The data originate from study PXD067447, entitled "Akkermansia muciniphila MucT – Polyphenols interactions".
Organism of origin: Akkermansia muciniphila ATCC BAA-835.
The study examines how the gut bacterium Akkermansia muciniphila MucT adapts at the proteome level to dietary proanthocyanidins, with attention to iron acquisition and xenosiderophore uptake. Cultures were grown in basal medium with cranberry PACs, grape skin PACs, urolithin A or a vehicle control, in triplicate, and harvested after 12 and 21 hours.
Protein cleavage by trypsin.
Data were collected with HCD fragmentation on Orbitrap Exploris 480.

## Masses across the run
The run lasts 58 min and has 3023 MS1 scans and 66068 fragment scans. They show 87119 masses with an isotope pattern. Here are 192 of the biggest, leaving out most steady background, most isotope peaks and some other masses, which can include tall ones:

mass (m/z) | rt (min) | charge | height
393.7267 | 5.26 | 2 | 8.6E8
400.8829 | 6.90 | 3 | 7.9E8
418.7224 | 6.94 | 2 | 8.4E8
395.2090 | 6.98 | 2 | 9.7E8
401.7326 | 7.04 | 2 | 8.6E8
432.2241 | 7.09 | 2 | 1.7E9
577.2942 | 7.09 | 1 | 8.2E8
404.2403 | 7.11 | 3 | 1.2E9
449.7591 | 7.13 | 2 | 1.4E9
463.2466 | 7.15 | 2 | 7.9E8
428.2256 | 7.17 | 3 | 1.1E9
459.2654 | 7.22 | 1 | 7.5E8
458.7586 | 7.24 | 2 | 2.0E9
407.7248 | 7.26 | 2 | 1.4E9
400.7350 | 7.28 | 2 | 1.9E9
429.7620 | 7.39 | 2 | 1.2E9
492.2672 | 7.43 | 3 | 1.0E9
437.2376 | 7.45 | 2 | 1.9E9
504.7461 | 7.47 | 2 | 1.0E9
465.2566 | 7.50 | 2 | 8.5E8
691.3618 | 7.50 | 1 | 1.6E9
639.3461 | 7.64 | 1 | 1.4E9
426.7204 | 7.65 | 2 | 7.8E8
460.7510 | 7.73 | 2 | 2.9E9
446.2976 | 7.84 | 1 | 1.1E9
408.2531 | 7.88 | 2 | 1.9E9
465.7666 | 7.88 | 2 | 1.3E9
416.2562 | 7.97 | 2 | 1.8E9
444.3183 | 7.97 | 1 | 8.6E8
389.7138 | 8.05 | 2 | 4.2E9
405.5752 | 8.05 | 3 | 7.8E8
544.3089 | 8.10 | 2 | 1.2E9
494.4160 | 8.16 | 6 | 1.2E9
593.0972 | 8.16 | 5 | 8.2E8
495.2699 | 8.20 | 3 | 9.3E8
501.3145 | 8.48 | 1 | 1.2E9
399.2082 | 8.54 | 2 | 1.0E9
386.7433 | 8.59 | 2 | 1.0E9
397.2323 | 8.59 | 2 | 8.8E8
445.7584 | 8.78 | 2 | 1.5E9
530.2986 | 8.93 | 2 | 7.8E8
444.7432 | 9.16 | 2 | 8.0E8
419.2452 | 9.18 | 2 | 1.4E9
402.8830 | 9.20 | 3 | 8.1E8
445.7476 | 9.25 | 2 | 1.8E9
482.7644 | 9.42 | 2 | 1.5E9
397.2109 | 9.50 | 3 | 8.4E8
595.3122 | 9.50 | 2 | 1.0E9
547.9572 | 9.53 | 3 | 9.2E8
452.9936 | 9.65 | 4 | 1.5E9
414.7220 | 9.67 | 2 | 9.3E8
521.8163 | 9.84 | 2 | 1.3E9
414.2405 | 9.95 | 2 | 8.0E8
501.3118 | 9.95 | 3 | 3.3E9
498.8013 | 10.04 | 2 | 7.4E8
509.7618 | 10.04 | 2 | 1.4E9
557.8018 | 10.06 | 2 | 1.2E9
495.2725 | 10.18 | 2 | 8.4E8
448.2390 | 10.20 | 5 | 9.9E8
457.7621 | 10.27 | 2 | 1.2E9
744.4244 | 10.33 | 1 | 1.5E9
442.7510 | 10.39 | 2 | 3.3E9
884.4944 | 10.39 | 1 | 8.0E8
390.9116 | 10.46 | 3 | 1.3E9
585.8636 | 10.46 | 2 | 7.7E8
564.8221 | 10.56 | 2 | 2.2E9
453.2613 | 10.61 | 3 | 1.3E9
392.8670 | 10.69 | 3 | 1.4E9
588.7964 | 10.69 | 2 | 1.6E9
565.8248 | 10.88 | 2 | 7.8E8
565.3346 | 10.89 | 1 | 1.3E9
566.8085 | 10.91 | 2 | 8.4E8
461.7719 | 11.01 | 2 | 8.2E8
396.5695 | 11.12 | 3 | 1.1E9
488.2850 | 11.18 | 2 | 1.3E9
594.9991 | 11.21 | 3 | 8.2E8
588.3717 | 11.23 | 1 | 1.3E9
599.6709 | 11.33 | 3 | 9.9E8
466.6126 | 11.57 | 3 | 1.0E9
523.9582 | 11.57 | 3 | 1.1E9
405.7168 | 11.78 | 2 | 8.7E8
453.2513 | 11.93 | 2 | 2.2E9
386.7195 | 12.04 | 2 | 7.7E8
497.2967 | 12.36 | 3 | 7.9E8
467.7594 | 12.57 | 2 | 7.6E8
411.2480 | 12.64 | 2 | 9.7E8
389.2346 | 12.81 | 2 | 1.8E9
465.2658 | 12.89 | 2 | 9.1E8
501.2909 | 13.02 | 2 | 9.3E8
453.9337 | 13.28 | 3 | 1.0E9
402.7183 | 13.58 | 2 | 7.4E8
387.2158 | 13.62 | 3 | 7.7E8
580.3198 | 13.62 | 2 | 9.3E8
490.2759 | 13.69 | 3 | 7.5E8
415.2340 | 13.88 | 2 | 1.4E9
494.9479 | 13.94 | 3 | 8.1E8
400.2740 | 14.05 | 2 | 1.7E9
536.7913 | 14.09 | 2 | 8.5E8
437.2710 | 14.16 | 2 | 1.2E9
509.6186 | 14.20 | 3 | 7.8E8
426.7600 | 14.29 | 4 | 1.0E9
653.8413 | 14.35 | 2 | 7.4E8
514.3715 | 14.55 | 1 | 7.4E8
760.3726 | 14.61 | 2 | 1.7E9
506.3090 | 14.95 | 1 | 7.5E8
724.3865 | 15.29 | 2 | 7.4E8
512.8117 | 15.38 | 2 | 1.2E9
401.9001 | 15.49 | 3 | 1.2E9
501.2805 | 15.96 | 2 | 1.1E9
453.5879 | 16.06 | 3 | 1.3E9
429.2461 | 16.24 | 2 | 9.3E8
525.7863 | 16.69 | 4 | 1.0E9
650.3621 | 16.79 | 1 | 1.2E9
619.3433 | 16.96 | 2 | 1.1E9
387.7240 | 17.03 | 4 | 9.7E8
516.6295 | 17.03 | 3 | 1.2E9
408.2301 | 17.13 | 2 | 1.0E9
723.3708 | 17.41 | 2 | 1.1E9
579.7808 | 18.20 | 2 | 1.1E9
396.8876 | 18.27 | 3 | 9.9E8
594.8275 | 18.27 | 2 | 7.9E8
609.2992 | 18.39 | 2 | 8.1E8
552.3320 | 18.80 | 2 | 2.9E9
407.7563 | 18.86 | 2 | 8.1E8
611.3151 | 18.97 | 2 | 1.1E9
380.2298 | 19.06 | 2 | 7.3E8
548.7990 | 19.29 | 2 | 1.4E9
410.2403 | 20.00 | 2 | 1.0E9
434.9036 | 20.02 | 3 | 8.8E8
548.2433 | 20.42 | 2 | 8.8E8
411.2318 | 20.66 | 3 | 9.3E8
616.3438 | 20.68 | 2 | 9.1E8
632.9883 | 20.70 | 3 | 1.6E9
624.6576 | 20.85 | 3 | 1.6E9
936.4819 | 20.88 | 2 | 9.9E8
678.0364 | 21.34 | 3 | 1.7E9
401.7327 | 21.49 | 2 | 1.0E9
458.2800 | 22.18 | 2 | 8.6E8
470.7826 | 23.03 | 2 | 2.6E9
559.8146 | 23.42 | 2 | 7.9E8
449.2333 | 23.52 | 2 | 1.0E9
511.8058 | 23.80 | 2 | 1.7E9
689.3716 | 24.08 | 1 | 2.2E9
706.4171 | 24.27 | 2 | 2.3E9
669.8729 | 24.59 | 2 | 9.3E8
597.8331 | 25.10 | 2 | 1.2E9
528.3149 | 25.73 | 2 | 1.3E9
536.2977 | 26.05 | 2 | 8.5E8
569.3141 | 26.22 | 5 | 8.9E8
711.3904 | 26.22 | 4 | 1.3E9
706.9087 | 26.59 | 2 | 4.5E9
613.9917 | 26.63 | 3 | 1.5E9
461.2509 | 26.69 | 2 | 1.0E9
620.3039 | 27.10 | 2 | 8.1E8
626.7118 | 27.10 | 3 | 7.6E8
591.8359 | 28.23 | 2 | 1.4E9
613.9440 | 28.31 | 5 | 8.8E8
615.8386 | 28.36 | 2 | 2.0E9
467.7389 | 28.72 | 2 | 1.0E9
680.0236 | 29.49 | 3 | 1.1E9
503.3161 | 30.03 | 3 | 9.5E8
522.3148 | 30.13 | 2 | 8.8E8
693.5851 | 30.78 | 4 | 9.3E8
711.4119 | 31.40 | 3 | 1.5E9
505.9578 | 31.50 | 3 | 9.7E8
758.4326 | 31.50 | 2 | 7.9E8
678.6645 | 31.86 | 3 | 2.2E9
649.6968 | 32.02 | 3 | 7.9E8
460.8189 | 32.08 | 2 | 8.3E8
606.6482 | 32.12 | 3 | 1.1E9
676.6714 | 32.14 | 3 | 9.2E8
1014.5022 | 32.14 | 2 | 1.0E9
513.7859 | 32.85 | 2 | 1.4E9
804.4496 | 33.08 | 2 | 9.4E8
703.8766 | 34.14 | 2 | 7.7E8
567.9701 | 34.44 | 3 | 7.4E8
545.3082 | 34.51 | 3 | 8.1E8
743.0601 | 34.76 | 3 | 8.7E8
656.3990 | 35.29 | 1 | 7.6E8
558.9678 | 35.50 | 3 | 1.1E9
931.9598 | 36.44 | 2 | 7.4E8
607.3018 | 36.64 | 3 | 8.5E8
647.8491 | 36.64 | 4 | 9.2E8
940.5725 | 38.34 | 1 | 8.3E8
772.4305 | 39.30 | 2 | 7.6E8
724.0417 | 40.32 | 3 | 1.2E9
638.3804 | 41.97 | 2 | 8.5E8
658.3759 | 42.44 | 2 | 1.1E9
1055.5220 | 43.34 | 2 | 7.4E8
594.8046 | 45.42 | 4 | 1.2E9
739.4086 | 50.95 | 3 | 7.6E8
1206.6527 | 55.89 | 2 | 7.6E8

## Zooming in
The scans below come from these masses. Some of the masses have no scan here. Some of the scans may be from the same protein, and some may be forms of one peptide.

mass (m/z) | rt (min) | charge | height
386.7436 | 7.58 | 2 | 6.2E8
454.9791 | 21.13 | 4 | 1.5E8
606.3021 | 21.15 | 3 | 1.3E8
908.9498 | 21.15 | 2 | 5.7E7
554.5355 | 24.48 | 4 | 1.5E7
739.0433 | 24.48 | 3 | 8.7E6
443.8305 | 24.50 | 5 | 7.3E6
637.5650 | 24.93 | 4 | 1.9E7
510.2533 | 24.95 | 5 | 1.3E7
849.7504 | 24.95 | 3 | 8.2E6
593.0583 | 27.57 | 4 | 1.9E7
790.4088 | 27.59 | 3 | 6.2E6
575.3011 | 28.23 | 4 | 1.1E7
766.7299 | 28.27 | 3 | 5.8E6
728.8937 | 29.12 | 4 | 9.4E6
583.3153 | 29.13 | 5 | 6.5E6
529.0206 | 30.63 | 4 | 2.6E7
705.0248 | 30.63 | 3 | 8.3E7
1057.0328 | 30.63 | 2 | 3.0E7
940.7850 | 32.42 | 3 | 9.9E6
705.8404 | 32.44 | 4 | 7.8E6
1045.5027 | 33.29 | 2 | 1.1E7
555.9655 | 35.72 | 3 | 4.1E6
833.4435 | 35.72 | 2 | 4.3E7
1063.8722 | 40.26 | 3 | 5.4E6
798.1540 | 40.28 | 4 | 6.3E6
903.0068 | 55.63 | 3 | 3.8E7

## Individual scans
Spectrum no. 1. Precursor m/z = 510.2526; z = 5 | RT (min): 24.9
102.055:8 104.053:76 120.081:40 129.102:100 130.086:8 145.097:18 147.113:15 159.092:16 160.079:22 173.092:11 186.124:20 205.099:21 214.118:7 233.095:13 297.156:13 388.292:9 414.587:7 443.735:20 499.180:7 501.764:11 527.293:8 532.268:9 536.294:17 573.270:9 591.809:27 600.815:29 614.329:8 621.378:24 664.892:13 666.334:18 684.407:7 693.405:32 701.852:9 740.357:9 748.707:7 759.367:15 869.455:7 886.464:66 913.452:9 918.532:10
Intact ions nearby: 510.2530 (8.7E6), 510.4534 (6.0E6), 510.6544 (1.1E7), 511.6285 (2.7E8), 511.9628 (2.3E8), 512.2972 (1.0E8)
Interpretation: MTANNAKWLDAMEGKPGNDDLKK
Match confidence: 90%
Source protein: PA14 domain-containing protein (Amuc_1246, B2URI6)
Fragment ions:
y1-H2O	129.102
immonium M	104.053
y8	886.464
y11²⁺	600.815
y11-H2O²⁺	591.809
a2	205.099
int GK	186.124
y8²⁺	443.735
y12²⁺	666.334
int TA-CO	145.097
y10²⁺	536.294
immonium W	159.092
y1	147.113
y14²⁺	759.367
b2	233.095
int TA	173.092
y3	388.292
b10²⁺	573.270
y13²⁺	701.852
y1-NH3	130.086
immonium E	102.055
y10-H2O²⁺	527.293
y20³⁺	748.707
int PGNDD	499.180

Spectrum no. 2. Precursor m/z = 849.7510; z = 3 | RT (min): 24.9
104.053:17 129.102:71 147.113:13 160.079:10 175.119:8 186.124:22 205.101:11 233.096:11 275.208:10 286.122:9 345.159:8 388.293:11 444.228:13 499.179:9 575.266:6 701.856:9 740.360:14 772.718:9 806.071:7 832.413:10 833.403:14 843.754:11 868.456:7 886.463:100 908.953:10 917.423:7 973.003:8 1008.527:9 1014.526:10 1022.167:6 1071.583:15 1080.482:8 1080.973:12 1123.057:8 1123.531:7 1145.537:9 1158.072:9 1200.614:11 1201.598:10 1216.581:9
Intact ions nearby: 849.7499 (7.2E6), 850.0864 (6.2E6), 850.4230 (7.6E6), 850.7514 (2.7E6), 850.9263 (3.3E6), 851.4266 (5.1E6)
The same neutral mass as scan 1, in a different charge state and at about the same time. Shared peaks include that scan's b2, y1, y3, y8 and y13²⁺.
Interpretation: MTANNAKWLDAMEGKPGNDDLKK
Match confidence: 99%
Source protein: PA14 domain-containing protein (Amuc_1246, B2URI6)
Fragment ions:
y8	886.463
y1-H2O	129.102
int GK	186.124
immonium M	104.053
y10	1071.583
y1	147.113
y11	1200.614
y3	388.293
a2	205.101
precursor-H2O³⁺	843.754
b2	233.096
y2	275.208
y16²⁺	908.953
b11	1216.581
y13²⁺	701.856
b3-H2O	286.122
y21²⁺	1158.072
y18²⁺	1008.527
int PGNDD	499.179
b10	1145.537
y17²⁺	973.003
b20²⁺	1080.482
b8	917.423
y8-H2O	868.456
y22³⁺	806.071

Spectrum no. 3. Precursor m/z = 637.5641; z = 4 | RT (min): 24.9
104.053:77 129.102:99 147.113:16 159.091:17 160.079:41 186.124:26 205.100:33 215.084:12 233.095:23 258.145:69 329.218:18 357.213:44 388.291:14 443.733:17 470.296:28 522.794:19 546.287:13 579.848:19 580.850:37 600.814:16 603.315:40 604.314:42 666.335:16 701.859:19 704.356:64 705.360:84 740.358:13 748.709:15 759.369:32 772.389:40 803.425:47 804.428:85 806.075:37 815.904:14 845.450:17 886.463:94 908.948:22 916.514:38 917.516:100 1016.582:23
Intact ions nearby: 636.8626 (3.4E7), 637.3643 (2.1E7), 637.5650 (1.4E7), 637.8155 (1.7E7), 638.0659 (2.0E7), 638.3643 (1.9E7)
Same neutral mass as scan 1, at another charge and at about the same time. Recurring here: that scan's y3, y8, y8²⁺, y11²⁺, y12²⁺, y13²⁺, y14²⁺ and y20³⁺.
Interpretation: MTANNAKWLDAMEGKPGNDDLKK
Match confidence: 99%
Source protein: PA14 domain-containing protein (Amuc_1246, B2URI6)
Fragment ions:
y1-H2O	129.102
y8	886.463
immonium M	104.053
int DLK	357.213
y21³⁺	772.389
y22³⁺	806.075
a2	205.100
y14²⁺	759.369
b2	233.095
y16²⁺	908.948
y13²⁺	701.859
y8²⁺	443.733
immonium W	159.091
y12²⁺	666.335
y1	147.113
y11²⁺	600.814
y20³⁺	748.709
y3	388.291
y15²⁺	815.904
b2-H2O	215.084

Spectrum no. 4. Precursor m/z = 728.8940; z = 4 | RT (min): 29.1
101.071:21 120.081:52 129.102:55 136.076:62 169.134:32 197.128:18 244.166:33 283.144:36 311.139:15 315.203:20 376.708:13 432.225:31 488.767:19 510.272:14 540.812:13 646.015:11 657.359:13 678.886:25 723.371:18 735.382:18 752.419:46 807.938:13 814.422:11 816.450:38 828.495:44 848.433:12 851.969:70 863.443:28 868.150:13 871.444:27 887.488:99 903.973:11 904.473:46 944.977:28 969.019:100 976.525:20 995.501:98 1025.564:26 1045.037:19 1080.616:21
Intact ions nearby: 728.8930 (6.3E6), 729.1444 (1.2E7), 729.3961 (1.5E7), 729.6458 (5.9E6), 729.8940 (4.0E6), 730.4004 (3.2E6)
Interpretation: FYKAPQQLYAAQFYIPRTPAKDAPK
Match confidence: 99%
Source protein: PA14 domain-containing protein (Amuc_1246, B2URI6)
Fragment ions:
y17²⁺	969.019
y16²⁺	887.488
y15²⁺	851.969
immonium Y	136.076
y1-H2O	129.102
immonium F	120.081
y13²⁺	752.419
y14²⁺	816.450
a2	283.144
y2	244.166
b7²⁺	432.225
b7	863.443
y18²⁺	1025.564
y12²⁺	678.886
y10	1080.616
immonium Q	101.071
b8	976.525
y3	315.203
b8²⁺	488.767
b6	735.382
b2	311.139
b4	510.272
y23³⁺	868.150
y14-NH3²⁺	807.938
y10²⁺	540.812

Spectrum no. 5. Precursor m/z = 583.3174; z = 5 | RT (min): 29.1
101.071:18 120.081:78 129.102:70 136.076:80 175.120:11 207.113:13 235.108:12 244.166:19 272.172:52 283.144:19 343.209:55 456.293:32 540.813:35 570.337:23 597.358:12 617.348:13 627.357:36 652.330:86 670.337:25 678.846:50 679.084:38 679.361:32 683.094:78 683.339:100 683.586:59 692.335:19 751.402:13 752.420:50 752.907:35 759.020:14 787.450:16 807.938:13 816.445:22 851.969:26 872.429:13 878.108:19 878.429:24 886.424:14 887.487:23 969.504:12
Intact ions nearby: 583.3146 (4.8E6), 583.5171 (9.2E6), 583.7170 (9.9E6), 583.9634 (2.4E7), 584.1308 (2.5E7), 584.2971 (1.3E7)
The same neutral mass as scan 4, at another charge and at about the same time. Shared peaks include that scan's y2, y10²⁺, y13²⁺, y14²⁺, y15²⁺ and y16²⁺.
Interpretation: FYKAPQQLYAAQFYIPRTPAKDAPK
Match confidence: 90%
Source protein: PA14 domain-containing protein (Amuc_1246, B2URI6)
Fragment ions:
immonium Y	136.076
immonium F	120.081
y1-H2O	129.102
y13²⁺	752.420
y10²⁺	540.813
y15²⁺	851.969
y16²⁺	887.487
y14²⁺	816.445
y2	244.166
a2	283.144
immonium Q	101.071
y14-NH3²⁺	807.938
y11²⁺	597.358

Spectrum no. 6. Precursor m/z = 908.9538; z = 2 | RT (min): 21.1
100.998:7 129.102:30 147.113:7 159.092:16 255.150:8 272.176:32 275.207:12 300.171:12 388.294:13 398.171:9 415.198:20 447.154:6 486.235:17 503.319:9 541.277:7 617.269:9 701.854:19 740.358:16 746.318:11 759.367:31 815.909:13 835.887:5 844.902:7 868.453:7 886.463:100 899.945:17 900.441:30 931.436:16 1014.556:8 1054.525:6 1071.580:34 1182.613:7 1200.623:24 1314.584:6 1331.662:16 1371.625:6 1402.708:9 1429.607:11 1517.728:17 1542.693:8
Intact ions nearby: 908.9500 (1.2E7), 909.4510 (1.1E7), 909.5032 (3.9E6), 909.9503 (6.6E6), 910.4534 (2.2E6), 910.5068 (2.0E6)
Compared with scan 1, this peptide measures about 730.33 Da lighter. The peaks in common include that scan's y1, y3, y8, y13²⁺ and y14²⁺.
Interpretation: WLDAMEGKPGNDDLKK
Match confidence: 99%
Source protein: PA14 domain-containing protein (Amuc_1246, B2URI6)
Fragment ions:
y8	886.463
y10	1071.580
a2	272.176
y14²⁺	759.367
precursor-NH3²⁺	900.441
y1-H2O	129.102
y11	1200.623
b3	415.198
y13²⁺	701.854
precursor-H2O²⁺	899.945
b4	486.235
y14	1517.728
b8	931.436
y12	1331.662
immonium W	159.092
y15²⁺	815.909
y3	388.294
y2	275.207
b2	300.171
b6	746.318
b13	1429.607
y4	503.319
b5	617.269
y13	1402.708
y9	1014.556
b14	1542.693
y8-H2O	868.453
y11-H2O	1182.613
y1	147.113
int DAME	447.154
b12	1314.584

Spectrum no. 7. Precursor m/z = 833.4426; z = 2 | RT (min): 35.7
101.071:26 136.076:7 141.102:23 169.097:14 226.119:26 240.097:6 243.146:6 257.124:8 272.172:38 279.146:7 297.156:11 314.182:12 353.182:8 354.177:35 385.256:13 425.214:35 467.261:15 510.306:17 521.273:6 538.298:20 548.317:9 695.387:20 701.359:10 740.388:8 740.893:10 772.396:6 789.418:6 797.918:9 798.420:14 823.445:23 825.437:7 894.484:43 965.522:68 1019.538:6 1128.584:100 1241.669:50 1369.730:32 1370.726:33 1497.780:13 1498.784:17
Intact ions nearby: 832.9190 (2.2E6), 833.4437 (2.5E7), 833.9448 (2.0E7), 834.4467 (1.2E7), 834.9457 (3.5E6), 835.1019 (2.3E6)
Interpretation: APQQLYAAQFYIPR
Match confidence: 99%
Source protein: PA14 domain-containing protein (Amuc_1246, B2URI6)
Fragment ions:
y9	1128.584
y8	965.522
y10	1241.669
y7	894.484
y2	272.172
b4	425.214
int PQQ	354.177
y11 13C	1370.726
y11	1369.730
immonium Q	101.071
int PQ	226.119
y6	823.445
a2	141.102
b5	538.298
y5	695.387
a5	510.306
y12 13C	1498.784
int PQQL	467.261
b2	169.097
y13²⁺ 13C	798.420
y12	1497.780
y3	385.256
b3	297.156
b6	701.359
y13²⁺	797.918
y4	548.317
int QQ	257.124
b3-H2O	279.146
immonium Y	136.076
b5-NH3	521.273
b7	772.396

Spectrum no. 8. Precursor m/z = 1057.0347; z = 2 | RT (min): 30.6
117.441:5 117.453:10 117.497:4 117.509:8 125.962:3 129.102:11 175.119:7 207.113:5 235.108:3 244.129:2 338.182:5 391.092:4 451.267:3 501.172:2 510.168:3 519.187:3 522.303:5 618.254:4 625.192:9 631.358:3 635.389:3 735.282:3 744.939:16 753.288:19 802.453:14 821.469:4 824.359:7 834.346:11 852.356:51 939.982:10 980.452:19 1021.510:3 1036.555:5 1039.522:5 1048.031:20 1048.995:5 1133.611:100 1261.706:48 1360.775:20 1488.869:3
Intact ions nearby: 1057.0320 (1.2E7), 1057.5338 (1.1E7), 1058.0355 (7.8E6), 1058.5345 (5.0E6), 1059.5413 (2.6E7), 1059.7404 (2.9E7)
Interpretation: AYGCDDKVKPSQWLAIYR
Match confidence: 99%
Source protein: PA14 domain-containing protein (Amuc_1246, B2URI6)
Fragment ions:
y9	1133.611
b8	852.356
y10	1261.706
y11	1360.775
precursor-H2O²⁺	1048.031
b9	980.452
b7	753.288
y12²⁺	744.939
y13²⁺	802.453
b8-H2O	834.346
y16²⁺	939.982
b6	625.192
a8	824.359
y1	175.119
y2	338.182
a2	207.113
y4	522.303
y8	1036.555
int GCDD	391.092
y6	821.469
y17²⁺	1021.510
b5	510.168
y5	635.389
y10²⁺	631.358
b2	235.108
y3	451.267
y12	1488.869
b7-H2O	735.282
int DK	244.129

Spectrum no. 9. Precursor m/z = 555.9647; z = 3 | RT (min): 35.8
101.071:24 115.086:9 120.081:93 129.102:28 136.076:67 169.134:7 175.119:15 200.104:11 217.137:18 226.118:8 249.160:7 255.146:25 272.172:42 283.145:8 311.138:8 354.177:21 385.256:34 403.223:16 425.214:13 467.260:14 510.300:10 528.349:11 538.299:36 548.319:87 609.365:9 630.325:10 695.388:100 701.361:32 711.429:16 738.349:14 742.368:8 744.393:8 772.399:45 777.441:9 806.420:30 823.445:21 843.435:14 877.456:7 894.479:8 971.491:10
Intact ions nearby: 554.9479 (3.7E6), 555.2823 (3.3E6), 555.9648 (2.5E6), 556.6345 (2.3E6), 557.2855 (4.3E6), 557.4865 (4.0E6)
The same neutral mass as scan 7, at another charge and at about the same time. Recurring here: that scan's b6, b7, y2, y3, y4, y5, y6 and y7.
Interpretation: APQQLYAAQFYIPR
Match confidence: 99%
Source protein: PA14 domain-containing protein (Amuc_1246, B2URI6)
Fragment ions:
y5	695.388
immonium F	120.081
y4	548.319
immonium Y	136.076
b7	772.399
y2	272.172
b5	538.299
y3	385.256
b6	701.361
y6-NH3	806.420
y2-NH3	255.146
immonium Q	101.071
int PQQ	354.177
y6	823.445
y1	175.119
b8	843.435
int PQQL	467.260
b4	425.214
int AQ	200.104
b9	971.491
a5	510.300
int PQQLY	630.325
int FY-CO	283.145
y7	894.479
int FY	311.138
int PQ	226.118
y7-NH3	877.456

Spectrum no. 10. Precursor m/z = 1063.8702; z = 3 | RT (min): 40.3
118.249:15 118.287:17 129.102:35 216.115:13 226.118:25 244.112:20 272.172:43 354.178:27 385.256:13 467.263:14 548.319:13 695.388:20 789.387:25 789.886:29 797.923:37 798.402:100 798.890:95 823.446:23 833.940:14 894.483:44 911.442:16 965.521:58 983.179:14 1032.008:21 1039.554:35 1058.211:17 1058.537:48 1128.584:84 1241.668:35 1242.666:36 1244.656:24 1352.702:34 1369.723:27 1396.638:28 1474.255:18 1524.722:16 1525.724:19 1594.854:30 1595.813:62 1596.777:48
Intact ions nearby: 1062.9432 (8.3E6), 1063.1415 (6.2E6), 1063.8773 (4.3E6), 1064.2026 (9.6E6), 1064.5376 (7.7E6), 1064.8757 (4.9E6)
Compared with scan 9, this peptide measures about 1523.72 Da heavier. Shared peaks include scan 9's y2, y3, y4, y5, y6 and y7.
Interpretation: GWNESELNRFYKAPQQLYAAQFYIPR
Match confidence: 99%
Source protein: PA14 domain-containing protein (Amuc_1246, B2URI6)
Fragment ions:
y9	1128.584
y8	965.521
y7	894.483
y2	272.172
y13²⁺	797.923
y10 13C	1242.666
y10	1241.668
y11-NH3	1352.702
b11	1396.638
y11	1369.723
int PQQ	354.178
int PQ	226.118
y6	823.446
y5	695.388
b12 13C	1525.724
b12	1524.722
int PQQL	467.263
a2	216.115
y3	385.256
y4	548.319

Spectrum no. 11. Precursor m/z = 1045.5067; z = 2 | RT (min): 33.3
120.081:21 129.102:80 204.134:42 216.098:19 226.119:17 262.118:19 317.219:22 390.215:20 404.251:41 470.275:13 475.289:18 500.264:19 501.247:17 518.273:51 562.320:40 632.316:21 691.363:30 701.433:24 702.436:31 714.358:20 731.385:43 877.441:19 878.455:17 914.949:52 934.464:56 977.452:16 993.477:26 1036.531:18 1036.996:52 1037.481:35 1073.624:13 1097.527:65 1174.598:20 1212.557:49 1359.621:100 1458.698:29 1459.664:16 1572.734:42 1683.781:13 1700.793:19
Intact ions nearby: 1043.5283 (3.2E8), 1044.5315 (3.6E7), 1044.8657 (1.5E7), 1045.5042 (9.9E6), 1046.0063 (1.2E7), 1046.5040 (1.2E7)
Interpretation: FNKQNVFDYGWESASLGK
Match confidence: 99%
Source protein: PA14 domain-containing protein (Amuc_1246, B2URI6)
Fragment ions:
y12	1359.621
y1-H2O	129.102
y10	1097.527
y9	934.464
y16²⁺	914.949
precursor-NH3²⁺	1036.996
b4	518.273
y11	1212.557
b6	731.385
y2	204.134
y14	1572.734
y4	404.251
y6	562.320
y7	691.363
y13	1458.698
b8	993.477
y3	317.219
immonium F	120.081
b5	632.316
b6-NH3	714.358
b3	390.215
y15	1700.793
b2	262.118
y8	877.441
b4-H2O	500.264
y5	475.289
b7	878.455
b4-NH3	501.247
y15-NH3	1683.781
int KQNV	470.275

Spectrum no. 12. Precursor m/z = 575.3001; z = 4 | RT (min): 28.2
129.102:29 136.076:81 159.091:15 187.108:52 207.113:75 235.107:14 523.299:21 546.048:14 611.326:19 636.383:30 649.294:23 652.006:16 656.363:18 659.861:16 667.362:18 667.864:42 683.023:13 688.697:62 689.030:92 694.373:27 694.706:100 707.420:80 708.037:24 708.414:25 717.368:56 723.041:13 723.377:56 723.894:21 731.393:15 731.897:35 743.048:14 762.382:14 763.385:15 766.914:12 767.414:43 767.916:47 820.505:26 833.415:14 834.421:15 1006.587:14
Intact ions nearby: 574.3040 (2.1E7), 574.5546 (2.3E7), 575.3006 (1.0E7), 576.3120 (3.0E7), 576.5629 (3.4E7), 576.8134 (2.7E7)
Against scan 8, this peptide measures about 185.12 Da heavier. Recurring here: scan 8's b2. Moved by the same mass: scan 8's y2 to 523.299 (y4 here), y3 to 636.383 (y5 here), y4 to 707.420 (y6 here), y5 to 820.505 (y7 here), y6 to 1006.587 (y8 here).
Interpretation: AYGCDDKVKPSQWLAIYRGK
Match confidence: 90%
Source protein: PA14 domain-containing protein (Amuc_1246, B2URI6)
Fragment ions:
y18³⁺ 13C	689.030
immonium Y	136.076
y6	707.420
a2	207.113
y18³⁺	688.697
y2-NH3	187.108
y5	636.383
y1-H2O	129.102
y7	820.505
y4	523.299
y11²⁺	659.861
immonium W	159.091
y19³⁺	743.048
b2	235.107
y8	1006.587

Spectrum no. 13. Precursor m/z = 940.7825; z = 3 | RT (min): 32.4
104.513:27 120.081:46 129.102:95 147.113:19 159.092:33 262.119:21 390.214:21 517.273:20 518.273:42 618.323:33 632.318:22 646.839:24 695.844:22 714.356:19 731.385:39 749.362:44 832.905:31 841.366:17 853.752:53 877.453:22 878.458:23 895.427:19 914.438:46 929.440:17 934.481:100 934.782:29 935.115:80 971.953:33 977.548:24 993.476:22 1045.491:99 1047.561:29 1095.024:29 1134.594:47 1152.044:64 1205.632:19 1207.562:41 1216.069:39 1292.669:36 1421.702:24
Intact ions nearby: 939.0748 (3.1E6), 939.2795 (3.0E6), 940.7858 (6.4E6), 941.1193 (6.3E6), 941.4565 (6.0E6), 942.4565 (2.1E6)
Compared with scan 11, this peptide measures about 730.33 Da heavier. Recurring here: that scan's b2, b3, b4, b5, b6, b7 and b8. Shifted by that mass: scan 11's y2 to 934.481 (y9 here), y3 to 1047.561 (y10 here), y4 to 1134.594 (y11 here), y5 to 1205.632 (y12 here), y6 to 1292.669 (y13 here).
Interpretation: FNKQNVFDYGWESASLGKMTANNAK
Match confidence: 99%
Source protein: PA14 domain-containing protein (Amuc_1246, B2URI6)
Fragment ions:
y9	934.481
y19²⁺	1045.491
y1-H2O	129.102
precursor-NH3³⁺	935.115
y21²⁺	1152.044
y23³⁺	853.752
y11	1134.594
y17²⁺	914.438
immonium F	120.081
y7	749.362
b4	518.273
y22-NH3²⁺	1207.562
b6	731.385
y22²⁺	1216.069
y13	1292.669
y6	618.323
immonium W	159.092
y18²⁺	971.953
y16²⁺	832.905
precursor-H2O³⁺	934.782
y10	1047.561
y20²⁺	1095.024
y13²⁺	646.839
y14	1421.702
b7	878.458
b8	993.476
b5	632.318
y8	877.453
b2	262.119
b3	390.214
y5	517.273
y1	147.113
b6-NH3	714.356
y12	1205.632

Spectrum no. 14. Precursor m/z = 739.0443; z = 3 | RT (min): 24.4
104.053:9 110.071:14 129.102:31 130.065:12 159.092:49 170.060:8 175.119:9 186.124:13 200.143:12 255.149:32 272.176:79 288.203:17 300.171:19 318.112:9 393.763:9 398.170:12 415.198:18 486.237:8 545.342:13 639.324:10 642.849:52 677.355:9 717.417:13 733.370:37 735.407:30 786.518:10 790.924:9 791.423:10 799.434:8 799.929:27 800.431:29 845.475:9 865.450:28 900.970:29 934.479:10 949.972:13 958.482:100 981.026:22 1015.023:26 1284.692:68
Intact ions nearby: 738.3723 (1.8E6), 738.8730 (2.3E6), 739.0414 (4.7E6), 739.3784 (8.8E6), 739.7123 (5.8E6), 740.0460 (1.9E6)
Compared with scan 6, the neutral mass is about 398.22 Da heavier. Shared peaks include scan 6's b2, b3 and b4. Shifted by that mass, divided by the ion's charge: scan 6's y1 to 545.342 (y4 here), y3 to 786.518 (y6 here), y8 to 1284.692 (y11 here), y13²⁺ to 900.970 (y16²⁺ here), y14²⁺ to 958.482 (y17²⁺ here).
Interpretation: WLDAMEGKPGNDDLKKELR
Match confidence: 99%
Source protein: PA14 domain-containing protein (Amuc_1246, B2URI6)
Fragment ions:
y17²⁺	958.482
a2	272.176
y11	1284.692
y11²⁺	642.849
immonium W	159.092
precursor-NH3³⁺	733.370
y13²⁺	735.407
y14²⁺ 13C	800.431
y16²⁺	900.970
y15²⁺	865.450
y14²⁺	799.929
y18²⁺	1015.023
b2	300.171
b3	415.198
y2	288.203
int GK	186.124
y17-NH3²⁺	949.972
y4	545.342
y17³⁺	639.324
y14-NH3²⁺	791.423
y6	786.518
immonium M	104.053
y1	175.119
int DAM	318.112
y14-H2O²⁺	790.924
y6²⁺	393.763
b4	486.237

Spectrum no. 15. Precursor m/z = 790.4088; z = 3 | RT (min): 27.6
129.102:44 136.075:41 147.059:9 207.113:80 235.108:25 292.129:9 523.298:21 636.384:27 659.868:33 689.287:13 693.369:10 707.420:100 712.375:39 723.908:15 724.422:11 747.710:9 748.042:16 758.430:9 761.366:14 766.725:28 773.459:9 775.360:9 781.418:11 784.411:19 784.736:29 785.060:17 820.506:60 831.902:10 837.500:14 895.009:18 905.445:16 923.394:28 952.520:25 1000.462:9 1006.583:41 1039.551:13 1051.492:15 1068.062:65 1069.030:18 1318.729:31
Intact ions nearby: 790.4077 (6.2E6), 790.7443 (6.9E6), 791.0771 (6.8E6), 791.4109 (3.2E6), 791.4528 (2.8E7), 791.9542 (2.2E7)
Compared with scan 12, the neutral mass is about 71.03 Da heavier. Recurring here: scan 12's b2, y4, y5, y6, y7, y8 and y11²⁺. Shifted by that mass, divided by the ion's charge: that scan's y18³⁺ to 712.375, y19³⁺ to 766.725.
Interpretation: AYGC[Propionamide]DDKVKPSQWLAIYRGK
Match confidence: 90%
Source protein: PA14 domain-containing protein (Amuc_1246, B2URI6)
Fragment ions:
y6	707.420
a2	207.113
y18²⁺	1068.062
y7	820.506
y1-H2O	129.102
y8	1006.583
immonium Y	136.075
y18³⁺	712.375
y11²⁺	659.868
y11	1318.729
precursor-NH3³⁺	784.736
y19³⁺	766.725
b8	923.394
y5	636.384
b2	235.108
y16²⁺	952.520
y4	523.298
precursor-H2O³⁺	784.411
y15²⁺	895.009
y12²⁺	723.908
b9	1051.492
y14²⁺	837.500
y17²⁺	1039.551
b14²⁺	831.902
y17³⁺	693.369
b3	292.129
b13²⁺	775.360

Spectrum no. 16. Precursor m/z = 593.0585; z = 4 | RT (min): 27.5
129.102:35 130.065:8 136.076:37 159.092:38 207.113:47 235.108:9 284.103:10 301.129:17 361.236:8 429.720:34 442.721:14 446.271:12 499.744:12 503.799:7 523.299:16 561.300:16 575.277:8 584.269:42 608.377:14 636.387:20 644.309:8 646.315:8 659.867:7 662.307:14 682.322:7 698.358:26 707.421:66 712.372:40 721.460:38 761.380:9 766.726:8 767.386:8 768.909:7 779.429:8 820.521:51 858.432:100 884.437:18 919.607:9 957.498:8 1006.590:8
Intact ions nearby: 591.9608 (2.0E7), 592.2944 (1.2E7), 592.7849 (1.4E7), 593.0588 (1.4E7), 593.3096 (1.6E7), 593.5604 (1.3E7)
Interpretation: AYGC[Propionamide]DDKVKPSQWLAIYRGK
Match confidence: 35%
Source protein: PA14 domain-containing protein (Amuc_1246, B2URI6), if the peptide is right
Fragment ions:
y6	707.421
a2	207.113
y18³⁺	712.372
immonium W	159.092
immonium Y	136.076
y1-H2O	129.102
y5	636.387
y4	523.299
b2	235.108
y19³⁺	766.726
y8	1006.590
y11²⁺	659.867
y8²⁺	503.799
b12²⁺	682.322

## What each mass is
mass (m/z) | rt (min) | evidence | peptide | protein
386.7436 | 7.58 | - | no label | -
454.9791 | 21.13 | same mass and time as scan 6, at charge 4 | WLDAMEGKPGNDDLKK | PA14 domain-containing protein (B2URI6)
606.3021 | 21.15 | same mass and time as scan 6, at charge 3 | WLDAMEGKPGNDDLKK | PA14 domain-containing protein (B2URI6)
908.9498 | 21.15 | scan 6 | WLDAMEGKPGNDDLKK | PA14 domain-containing protein (B2URI6)
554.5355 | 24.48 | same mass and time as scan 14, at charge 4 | WLDAMEGKPGNDDLKKELR | PA14 domain-containing protein (B2URI6)
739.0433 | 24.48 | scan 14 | WLDAMEGKPGNDDLKKELR | PA14 domain-containing protein (B2URI6)
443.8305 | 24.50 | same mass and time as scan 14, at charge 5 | WLDAMEGKPGNDDLKKELR | PA14 domain-containing protein (B2URI6)
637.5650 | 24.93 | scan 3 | MTANNAKWLDAMEGKPGNDDLKK | PA14 domain-containing protein (B2URI6)
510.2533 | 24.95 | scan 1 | MTANNAKWLDAMEGKPGNDDLKK | PA14 domain-containing protein (B2URI6)
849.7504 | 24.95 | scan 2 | MTANNAKWLDAMEGKPGNDDLKK | PA14 domain-containing protein (B2URI6)
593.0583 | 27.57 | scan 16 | AYGC[Propionamide]DDKVKPSQWLAIYRGK (only a guess) | PA14 domain-containing protein (B2URI6), if the peptide is right
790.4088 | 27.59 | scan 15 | AYGC[Propionamide]DDKVKPSQWLAIYRGK | PA14 domain-containing protein (B2URI6)
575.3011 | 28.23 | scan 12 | AYGCDDKVKPSQWLAIYRGK | PA14 domain-containing protein (B2URI6)
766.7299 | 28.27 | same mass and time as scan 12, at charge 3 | AYGCDDKVKPSQWLAIYRGK | PA14 domain-containing protein (B2URI6)
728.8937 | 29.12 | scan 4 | FYKAPQQLYAAQFYIPRTPAKDAPK | PA14 domain-containing protein (B2URI6)
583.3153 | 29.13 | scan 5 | FYKAPQQLYAAQFYIPRTPAKDAPK | PA14 domain-containing protein (B2URI6)
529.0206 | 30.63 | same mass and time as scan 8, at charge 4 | AYGCDDKVKPSQWLAIYR | PA14 domain-containing protein (B2URI6)
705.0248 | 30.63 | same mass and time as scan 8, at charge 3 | AYGCDDKVKPSQWLAIYR | PA14 domain-containing protein (B2URI6)
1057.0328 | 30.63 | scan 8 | AYGCDDKVKPSQWLAIYR | PA14 domain-containing protein (B2URI6)
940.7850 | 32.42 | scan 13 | FNKQNVFDYGWESASLGKMTANNAK | PA14 domain-containing protein (B2URI6)
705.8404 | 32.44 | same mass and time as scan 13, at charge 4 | FNKQNVFDYGWESASLGKMTANNAK | PA14 domain-containing protein (B2URI6)
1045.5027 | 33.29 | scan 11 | FNKQNVFDYGWESASLGK | PA14 domain-containing protein (B2URI6)
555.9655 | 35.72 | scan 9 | APQQLYAAQFYIPR | PA14 domain-containing protein (B2URI6)
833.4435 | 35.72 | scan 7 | APQQLYAAQFYIPR | PA14 domain-containing protein (B2URI6)
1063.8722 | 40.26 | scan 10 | GWNESELNRFYKAPQQLYAAQFYIPR | PA14 domain-containing protein (B2URI6)
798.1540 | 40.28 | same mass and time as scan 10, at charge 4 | GWNESELNRFYKAPQQLYAAQFYIPR | PA14 domain-containing protein (B2URI6)
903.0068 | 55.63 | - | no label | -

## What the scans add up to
- Scans 1, 2, 3, 4, 5, 6, 7, 8, 9, 10, 11, 12, 13, 14 and 15: 10 peptides of PA14 domain-containing protein (Amuc_1246, B2URI6). These scans cover residues 184-237 and 260-303 of its 415 residues. Scan 16 may belong here too.